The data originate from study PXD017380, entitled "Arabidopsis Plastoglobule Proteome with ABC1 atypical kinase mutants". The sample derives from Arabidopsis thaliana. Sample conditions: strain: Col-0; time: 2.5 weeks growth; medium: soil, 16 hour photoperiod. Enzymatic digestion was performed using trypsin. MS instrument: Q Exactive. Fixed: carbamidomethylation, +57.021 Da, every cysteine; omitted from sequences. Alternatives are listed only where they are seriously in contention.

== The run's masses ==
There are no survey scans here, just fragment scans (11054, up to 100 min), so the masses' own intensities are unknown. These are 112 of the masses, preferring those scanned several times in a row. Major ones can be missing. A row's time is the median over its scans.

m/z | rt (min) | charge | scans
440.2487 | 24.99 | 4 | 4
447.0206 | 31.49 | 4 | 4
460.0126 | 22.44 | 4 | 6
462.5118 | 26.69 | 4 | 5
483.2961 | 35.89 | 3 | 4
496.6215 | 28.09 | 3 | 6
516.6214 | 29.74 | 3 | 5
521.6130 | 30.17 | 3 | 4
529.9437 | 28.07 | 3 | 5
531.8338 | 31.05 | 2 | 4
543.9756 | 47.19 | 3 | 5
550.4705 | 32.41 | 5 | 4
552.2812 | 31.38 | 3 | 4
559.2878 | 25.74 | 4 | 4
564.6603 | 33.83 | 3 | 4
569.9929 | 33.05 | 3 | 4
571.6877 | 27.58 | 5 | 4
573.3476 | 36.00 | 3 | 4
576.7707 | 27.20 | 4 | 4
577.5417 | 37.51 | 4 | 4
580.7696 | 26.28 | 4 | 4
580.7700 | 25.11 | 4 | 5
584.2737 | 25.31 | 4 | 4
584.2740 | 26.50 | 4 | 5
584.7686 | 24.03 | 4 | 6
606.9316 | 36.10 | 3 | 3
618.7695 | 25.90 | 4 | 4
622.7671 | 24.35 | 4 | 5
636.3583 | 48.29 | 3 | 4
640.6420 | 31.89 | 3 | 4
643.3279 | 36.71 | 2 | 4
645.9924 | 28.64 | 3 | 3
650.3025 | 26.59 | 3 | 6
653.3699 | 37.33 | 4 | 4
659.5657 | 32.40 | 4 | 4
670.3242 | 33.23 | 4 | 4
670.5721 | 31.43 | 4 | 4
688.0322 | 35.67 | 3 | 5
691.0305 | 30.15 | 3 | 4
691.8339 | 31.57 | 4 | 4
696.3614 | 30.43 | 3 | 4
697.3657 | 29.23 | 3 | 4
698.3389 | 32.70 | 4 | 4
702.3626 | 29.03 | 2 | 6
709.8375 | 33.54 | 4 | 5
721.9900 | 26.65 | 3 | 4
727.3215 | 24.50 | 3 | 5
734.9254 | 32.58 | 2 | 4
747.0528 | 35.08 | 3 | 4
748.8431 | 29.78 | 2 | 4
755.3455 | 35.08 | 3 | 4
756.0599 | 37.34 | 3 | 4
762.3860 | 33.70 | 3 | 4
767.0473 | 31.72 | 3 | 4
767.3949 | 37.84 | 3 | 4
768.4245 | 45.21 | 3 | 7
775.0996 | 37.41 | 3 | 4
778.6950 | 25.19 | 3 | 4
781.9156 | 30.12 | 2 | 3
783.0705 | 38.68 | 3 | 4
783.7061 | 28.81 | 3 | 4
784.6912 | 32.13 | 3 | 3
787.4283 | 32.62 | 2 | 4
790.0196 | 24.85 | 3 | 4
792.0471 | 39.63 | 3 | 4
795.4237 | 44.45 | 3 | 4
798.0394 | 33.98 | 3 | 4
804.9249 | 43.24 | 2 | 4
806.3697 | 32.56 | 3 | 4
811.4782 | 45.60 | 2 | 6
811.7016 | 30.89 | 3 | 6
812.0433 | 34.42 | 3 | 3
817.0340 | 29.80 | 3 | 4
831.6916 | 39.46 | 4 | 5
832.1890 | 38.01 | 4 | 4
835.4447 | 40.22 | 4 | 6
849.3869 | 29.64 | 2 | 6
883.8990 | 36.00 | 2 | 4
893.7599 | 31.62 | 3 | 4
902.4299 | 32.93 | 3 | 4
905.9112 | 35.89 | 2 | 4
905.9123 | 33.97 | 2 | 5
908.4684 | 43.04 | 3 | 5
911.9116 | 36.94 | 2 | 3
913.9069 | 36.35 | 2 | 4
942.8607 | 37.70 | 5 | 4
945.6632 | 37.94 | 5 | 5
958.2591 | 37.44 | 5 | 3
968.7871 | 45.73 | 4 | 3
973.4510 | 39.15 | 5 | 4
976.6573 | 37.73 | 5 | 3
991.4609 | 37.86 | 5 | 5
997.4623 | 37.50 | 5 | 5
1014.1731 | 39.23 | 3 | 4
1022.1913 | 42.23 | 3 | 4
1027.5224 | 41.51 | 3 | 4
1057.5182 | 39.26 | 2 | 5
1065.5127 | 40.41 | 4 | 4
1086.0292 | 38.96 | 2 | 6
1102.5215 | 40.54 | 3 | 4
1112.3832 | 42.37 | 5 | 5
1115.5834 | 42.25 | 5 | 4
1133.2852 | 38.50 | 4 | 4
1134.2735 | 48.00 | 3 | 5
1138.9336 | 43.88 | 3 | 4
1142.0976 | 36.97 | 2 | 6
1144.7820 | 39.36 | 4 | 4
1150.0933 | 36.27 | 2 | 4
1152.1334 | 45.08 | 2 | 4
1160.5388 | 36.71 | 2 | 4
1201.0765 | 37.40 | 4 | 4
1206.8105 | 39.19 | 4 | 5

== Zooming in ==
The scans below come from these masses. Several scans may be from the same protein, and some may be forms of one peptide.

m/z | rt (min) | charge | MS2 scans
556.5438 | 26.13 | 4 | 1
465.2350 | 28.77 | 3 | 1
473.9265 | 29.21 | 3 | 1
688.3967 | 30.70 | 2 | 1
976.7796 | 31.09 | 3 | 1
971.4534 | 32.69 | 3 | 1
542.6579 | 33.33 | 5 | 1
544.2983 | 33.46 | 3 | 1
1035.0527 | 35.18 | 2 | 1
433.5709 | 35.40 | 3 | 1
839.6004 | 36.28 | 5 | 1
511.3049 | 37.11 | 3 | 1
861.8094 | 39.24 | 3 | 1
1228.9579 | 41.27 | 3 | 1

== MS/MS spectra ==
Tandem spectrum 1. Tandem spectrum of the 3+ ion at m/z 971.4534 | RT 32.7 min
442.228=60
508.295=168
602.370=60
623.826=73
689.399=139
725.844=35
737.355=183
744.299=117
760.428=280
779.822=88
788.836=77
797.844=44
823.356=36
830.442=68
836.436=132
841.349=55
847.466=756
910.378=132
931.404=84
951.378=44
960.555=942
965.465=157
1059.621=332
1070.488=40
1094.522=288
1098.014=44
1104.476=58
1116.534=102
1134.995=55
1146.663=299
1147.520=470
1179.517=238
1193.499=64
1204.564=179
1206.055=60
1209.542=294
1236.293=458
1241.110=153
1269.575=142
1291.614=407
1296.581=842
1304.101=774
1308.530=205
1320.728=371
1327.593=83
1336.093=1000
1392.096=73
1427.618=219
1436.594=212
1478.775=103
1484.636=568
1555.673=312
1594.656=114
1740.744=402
Leading candidate: LQAEIAM[+15.9949]RQDGQAGMSDEEVNDFVSR - 90%
Source protein: D-glycerate 3-kinase, chloroplastic (GLYK, Q944I4)
Ion assignments:
| m/z | ion |
|---|---|
| 1336.093 | y24^2 |
| 1296.581 | y11 |
| 1304.101 | y24-CH4SO^2 |
| 1484.636 | y13 |
| 1147.520 | y21-CH4SO^2 |
| 1740.744 | y16 |
| 1555.673 | y14 |
| 1209.542 | y10 |
| 1094.522 | y9 |
| 1179.517 | y21^2 |
| 1427.618 | y12 |
| 737.355 | y6 |
| 508.295 | y4 |
| 965.465 | y8 |
| 836.436 | y7 |
| 1327.593 | y24-NH3^2 |
| 442.228 | b4 |
| 1134.995 | y20-H2O^2 |
| 1070.488 | y19^2 |

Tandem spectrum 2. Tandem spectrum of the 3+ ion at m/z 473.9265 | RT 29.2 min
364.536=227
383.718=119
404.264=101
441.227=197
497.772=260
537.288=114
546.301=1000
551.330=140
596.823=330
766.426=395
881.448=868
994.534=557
Leading candidate: NLTPLDSQFKTR - 99%
Source protein: SufE-like protein 1, chloroplastic/mitochondrial (SUFE1, Q84W65)
Ion assignments:
| m/z | ion |
|---|---|
| 546.301 | y9^2 |
| 881.448 | y7 |
| 994.534 | y8 |
| 766.426 | y6 |
| 596.823 | y10^2 |
| 497.772 | y8^2 |
| 364.536 | y9^3 |
| 441.227 | y7^2 |
| 551.330 | y4 |
| 383.718 | y6^2 |
| 537.288 | y9-H2O^2 |
| 404.264 | y3 |

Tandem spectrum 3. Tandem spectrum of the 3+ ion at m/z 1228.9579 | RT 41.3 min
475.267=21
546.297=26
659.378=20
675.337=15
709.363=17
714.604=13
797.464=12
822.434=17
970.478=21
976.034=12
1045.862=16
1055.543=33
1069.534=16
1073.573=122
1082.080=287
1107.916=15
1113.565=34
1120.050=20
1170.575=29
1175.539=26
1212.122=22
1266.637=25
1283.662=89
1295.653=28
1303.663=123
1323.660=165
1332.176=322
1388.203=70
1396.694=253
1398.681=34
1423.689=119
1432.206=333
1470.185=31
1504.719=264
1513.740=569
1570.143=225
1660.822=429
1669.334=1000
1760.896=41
Leading candidate: AYLPTLYAEGPSGSDPDRVLAIDIDEERNPILAN - 90%
Source protein: D-glycerate 3-kinase, chloroplastic (GLYK, Q944I4)
Ion assignments:
| m/z | ion |
|---|---|
| 1669.334 | y31^2 |
| 1513.740 | y28^2 |
| 1660.822 | y31-NH3^2 |
| 1432.206 | y27^2 |
| 1332.176 | y25^2 |
| 1082.080 | y19^2 |
| 1504.719 | b15-H2O |
| 1396.694 | y26^2 |
| 1323.660 | y25-NH3^2 |
| 1303.663 | y24^2 |
| 1073.573 | y19-NH3^2 |
| 1423.689 | y27-NH3^2 |
| 1283.662 | y11 |
| 1398.681 | y12 |
| 1055.543 | y9 |
| 1170.575 | y10 |
| 546.297 | b5 |
| 1266.637 | y11-NH3 |
| 659.378 | b6 |
| 822.434 | b7 |
| 675.337 | int PTLYAE |
| 976.034 | y17^2 |
| 797.464 | y7 |

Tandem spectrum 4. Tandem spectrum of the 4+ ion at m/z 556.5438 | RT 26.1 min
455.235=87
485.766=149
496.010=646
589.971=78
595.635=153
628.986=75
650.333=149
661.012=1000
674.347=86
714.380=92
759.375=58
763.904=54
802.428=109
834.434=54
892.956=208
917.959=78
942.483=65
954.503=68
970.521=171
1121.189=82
Leading candidate: EIPVEEVKAEEPAKTEEPAK - 90%
Source protein: Plasma membrane-associated cation-binding protein 1 (PCAP1, Q96262)
Ion assignments:
| m/z | ion |
|---|---|
| 661.012 | y18^3 |
| 496.010 | y18^4 |
| 892.956 | y16^2 |
| 970.521 | y9 |
| 595.635 | y16^3 |
| 485.766 | y9^2 |
| 650.333 | y12^2 |
| 802.428 | y7 |
| 714.380 | y13^2 |
| 674.347 | y6 |
| 942.483 | y17^2 |
| 763.904 | y14^2 |

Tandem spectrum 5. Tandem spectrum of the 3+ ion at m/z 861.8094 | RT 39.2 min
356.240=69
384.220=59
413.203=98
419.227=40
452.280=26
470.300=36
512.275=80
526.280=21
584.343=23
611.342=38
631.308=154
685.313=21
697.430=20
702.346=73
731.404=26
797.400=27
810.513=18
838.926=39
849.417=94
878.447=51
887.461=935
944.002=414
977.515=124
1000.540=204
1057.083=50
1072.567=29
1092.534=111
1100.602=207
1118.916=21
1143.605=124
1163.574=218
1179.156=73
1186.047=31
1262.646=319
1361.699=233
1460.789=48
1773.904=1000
Leading candidate: TPSRLKISEGGTSPQFSIIPTPAAK - 60%
Source protein: Sister chromatid cohesion 1 protein 2 (SYN2, Q9FQ20), if the peptide is right
Ion assignments:
| m/z | ion |
|---|---|
| 1773.904 | b17 |
| 887.461 | b17^2 |
| 944.002 | b18^2 |
| 1000.540 | b19^2 |
| 878.447 | b17-H2O^2 |
| 584.343 | y6 |
| 697.430 | y7 |
| 810.513 | y8 |

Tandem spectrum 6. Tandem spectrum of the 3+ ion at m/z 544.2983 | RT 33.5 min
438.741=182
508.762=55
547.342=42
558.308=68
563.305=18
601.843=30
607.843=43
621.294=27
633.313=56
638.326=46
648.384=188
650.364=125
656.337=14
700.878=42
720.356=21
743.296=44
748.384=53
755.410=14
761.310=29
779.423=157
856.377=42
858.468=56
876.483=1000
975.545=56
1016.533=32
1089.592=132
Leading candidate: NGSGLINVPMTFRPK - 99%
Source protein: hypothetical protein (AT9943_LOCUS9383, A0A7G2EKA0)
Ion assignments:
| m/z | ion |
|---|---|
| 876.483 | y7 |
| 648.384 | y5 |
| 438.741 | y7^2 |
| 779.423 | y6 |
| 1089.592 | y9 |
| 858.468 | y7-H2O |
| 975.545 | y8 |
| 638.326 | b7-H2O |
| 547.342 | y4 |
| 601.843 | y10^2 |
| 755.410 | b8 |
| 656.337 | b7 |

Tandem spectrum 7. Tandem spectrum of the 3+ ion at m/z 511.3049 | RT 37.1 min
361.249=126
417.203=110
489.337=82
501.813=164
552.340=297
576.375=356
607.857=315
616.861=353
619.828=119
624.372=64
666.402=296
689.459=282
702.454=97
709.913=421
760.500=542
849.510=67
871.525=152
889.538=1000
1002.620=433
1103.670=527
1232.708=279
Leading candidate: LSVETLEALSKLTK - 99%
Source protein: D-glycerate 3-kinase, chloroplastic (GLYK, Q944I4)
Ion assignments:
| m/z | ion |
|---|---|
| 889.538 | y8 |
| 760.500 | y7 |
| 1103.670 | y10 |
| 1002.620 | y9 |
| 709.913 | y13^2 |
| 576.375 | y5 |
| 616.861 | y11^2 |
| 607.857 | y11-H2O^2 |
| 552.340 | y10^2 |
| 666.402 | y12^2 |
| 689.459 | y6 |
| 1232.708 | y11 |
| 501.813 | y9^2 |
| 871.525 | y8-H2O |
| 361.249 | y3 |
| 417.203 | int SVET |
| 489.337 | y4 |

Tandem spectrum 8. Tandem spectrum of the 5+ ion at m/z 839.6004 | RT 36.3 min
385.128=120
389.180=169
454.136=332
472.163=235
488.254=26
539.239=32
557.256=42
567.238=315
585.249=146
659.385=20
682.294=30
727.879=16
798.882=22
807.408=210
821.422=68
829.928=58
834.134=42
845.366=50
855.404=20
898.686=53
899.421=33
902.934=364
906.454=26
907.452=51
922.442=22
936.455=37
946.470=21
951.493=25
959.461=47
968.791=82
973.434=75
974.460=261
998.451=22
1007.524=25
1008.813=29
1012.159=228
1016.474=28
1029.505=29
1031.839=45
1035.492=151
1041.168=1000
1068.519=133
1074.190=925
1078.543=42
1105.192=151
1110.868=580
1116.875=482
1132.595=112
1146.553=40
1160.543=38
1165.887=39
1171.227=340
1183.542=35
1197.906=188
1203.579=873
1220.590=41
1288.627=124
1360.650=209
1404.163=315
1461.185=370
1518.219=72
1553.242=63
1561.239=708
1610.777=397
Leading candidate: no confident match

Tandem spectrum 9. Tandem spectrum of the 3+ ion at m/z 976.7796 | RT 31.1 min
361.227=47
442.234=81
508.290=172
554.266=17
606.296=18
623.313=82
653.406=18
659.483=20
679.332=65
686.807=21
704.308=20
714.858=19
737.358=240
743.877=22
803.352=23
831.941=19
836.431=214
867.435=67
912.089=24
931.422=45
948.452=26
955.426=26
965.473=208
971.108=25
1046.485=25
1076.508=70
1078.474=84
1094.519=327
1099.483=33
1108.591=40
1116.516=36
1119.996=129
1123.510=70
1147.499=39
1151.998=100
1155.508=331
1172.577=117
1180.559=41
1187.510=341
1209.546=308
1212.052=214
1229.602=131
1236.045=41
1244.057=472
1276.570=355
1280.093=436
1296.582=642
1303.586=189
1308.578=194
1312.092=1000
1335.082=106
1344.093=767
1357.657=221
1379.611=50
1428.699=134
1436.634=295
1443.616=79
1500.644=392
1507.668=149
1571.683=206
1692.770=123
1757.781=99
Relative to scan 1, the neutral mass is about 15.98 Da heavier. The peaks in common include scan 1's b4, y4, y6, y7, y8, y9, y10 and y11. Shifted by that mass, divided by the ion's charge: scan 1's y12 to 1443.616, y13 to 1500.644, y14 to 1571.683, y19^2 to 1078.474, y21^2 to 1187.510.
Leading candidate: LQAEIAM[+15.9949]RQDGQAGM[+15.9949]SDEEVNDFVSR - 99%
Source protein: D-glycerate 3-kinase, chloroplastic (GLYK, Q944I4)
Ion assignments:
| m/z | ion |
|---|---|
| 1312.092 | y24-CH4SO^2 |
| 1344.093 | y24^2 |
| 1296.582 | y11 |
| 1244.057 | y22^2 |
| 1500.644 | y13 |
| 1276.570 | y23-CH4SO^2 |
| 1187.510 | y21^2 |
| 1155.508 | y21-CH4SO^2 |
| 1094.519 | y9 |
| 1209.546 | y10 |
| 1436.634 | y13-CH4SO |
| 737.358 | y6 |
| 1357.657 | b12 |
| 1212.052 | y22-CH4SO^2 |
| 836.431 | y7 |
| 965.473 | y8 |
| 1571.683 | y14 |
| 1308.578 | y23^2 |
| 508.290 | y4 |
| 1507.668 | y14-CH4SO |
| 1428.699 | b13 |
| 1229.602 | b11 |
| 1119.996 | y20-CH4SO^2 |
| 1172.577 | b10 |
| 1335.082 | y24-H2O^2 |
| 1151.998 | y20^2 |
| 1078.474 | y19^2 |
| 623.313 | y5 |
| 442.234 | b4 |
| 1443.616 | y12 |
| 1076.508 | y9-H2O |
| 679.332 | b12^2 |
| 1379.611 | y12-CH4SO |
| 361.227 | y3 |
| 948.452 | y8-NH3 |
| 971.108 | p-NH3^3 |
| 714.858 | b13^2 |
| 606.296 | y5-NH3 |

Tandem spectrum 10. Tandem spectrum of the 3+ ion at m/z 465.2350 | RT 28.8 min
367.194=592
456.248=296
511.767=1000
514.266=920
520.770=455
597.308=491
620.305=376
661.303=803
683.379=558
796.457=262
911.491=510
Leading candidate: AKYEQLM[+15.9949]FYGK - 90%
Source protein: SufE-like protein 1, chloroplastic/mitochondrial (SUFE1, Q84W65)
Ion assignments:
| m/z | ion |
|---|---|
| 514.266 | y4 |
| 661.303 | y5 |
| 367.194 | y3 |
| 620.305 | b5 |

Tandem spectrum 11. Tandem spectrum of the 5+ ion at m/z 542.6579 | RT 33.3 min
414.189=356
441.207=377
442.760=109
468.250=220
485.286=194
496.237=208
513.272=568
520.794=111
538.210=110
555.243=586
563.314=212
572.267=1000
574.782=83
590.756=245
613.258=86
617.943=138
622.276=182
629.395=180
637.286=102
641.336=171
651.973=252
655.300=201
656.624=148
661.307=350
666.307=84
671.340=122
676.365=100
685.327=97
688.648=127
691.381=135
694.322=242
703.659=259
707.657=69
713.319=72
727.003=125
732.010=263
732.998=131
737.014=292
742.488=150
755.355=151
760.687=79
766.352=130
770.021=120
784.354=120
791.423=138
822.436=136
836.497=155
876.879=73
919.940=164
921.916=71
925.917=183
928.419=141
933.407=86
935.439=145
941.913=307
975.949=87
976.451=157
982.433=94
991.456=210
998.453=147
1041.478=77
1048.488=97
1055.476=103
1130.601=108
Leading candidate: unassigned

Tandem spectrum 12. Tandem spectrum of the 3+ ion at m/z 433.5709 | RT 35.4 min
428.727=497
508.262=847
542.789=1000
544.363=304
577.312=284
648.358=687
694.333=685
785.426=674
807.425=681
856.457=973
Leading candidate: TIDIAHAWIMK - 99%
Source protein: Putative transferase At1g60990, chloroplastic (At1g60990, Q681Y3)
Ion assignments:
| m/z | ion |
|---|---|
| 542.789 | y9^2 |
| 856.457 | y7 |
| 648.358 | y5 |
| 785.426 | y6 |
| 428.727 | y7^2 |
| 577.312 | y4 |

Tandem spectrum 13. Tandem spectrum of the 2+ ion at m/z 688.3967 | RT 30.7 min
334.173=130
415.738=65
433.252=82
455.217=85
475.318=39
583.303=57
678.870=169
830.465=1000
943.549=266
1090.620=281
Leading candidate: VSVFLPEEVKTK - 90%
Source protein: Plasma membrane-associated cation-binding protein 1 (PCAP1, Q96262)
Ion assignments:
| m/z | ion |
|---|---|
| 830.465 | y7 |
| 1090.620 | y9 |
| 943.549 | y8 |
| 455.217 | int PEEV |
| 433.252 | b4 |
| 415.738 | y7^2 |
| 475.318 | y4 |

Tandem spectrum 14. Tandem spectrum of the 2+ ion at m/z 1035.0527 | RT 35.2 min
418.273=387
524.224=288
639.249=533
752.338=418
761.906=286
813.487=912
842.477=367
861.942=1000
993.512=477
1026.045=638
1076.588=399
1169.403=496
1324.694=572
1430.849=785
Leading candidate: GNAGSHDLKLSVETLEALSK - 90%
Source protein: D-glycerate 3-kinase, chloroplastic (GLYK, Q944I4)
Ion assignments:
| m/z | ion |
|---|---|
| 861.942 | b17^2 |
| 1430.849 | y13 |
| 1026.045 | p-H2O^2 |
| 639.249 | b7 |
| 993.512 | b10 |
| 752.338 | b8 |
| 1076.588 | y10 |
| 418.273 | y4 |
| 524.224 | b6 |
| 761.906 | b15^2 |

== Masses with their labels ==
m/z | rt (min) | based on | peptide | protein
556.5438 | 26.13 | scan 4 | EIPVEEVKAEEPAKTEEPAK | PCAP1
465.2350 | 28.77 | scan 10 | AKYEQLM[+15.9949]FYGK | SUFE1
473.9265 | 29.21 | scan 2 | NLTPLDSQFKTR | SUFE1
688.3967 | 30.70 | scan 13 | VSVFLPEEVKTK | PCAP1
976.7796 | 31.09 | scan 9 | LQAEIAM[+15.9949]RQDGQAGM[+15.9949]SDEEVNDFVSR | GLYK
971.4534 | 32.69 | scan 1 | LQAEIAM[+15.9949]RQDGQAGMSDEEVNDFVSR | GLYK
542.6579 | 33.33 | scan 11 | unlabelled | -
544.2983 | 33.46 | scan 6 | NGSGLINVPMTFRPK | hypothetical protein (A0A7G2EKA0)
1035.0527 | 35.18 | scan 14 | GNAGSHDLKLSVETLEALSK | GLYK
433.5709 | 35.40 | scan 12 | TIDIAHAWIMK | At1g60990
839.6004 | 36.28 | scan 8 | unlabelled | -
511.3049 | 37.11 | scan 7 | LSVETLEALSKLTK | GLYK
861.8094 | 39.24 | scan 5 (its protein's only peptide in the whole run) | TPSRLKISEGGTSPQFSIIPTPAAK (uncertain) | SYN2, if the peptide is right (rests on one peptide)
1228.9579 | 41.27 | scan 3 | AYLPTLYAEGPSGSDPDRVLAIDIDEERNPILAN | GLYK

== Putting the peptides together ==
- Scans 1, 3, 7, 9 and 14: 4 peptides of D-glycerate 3-kinase, chloroplastic (GLYK, Q944I4). These scans cover residues 271-293, 391-416 and 423-456 of its 456 residues.
- Scans 2 and 10: 2 peptides of SufE-like protein 1, chloroplastic/mitochondrial (SUFE1, Q84W65). These scans cover residues 102-124 of its 371 residues.
- Scans 4 and 13: 2 peptides of Plasma membrane-associated cation-binding protein 1 (PCAP1, Q96262). These scans cover residues 126-157 of its 225 residues.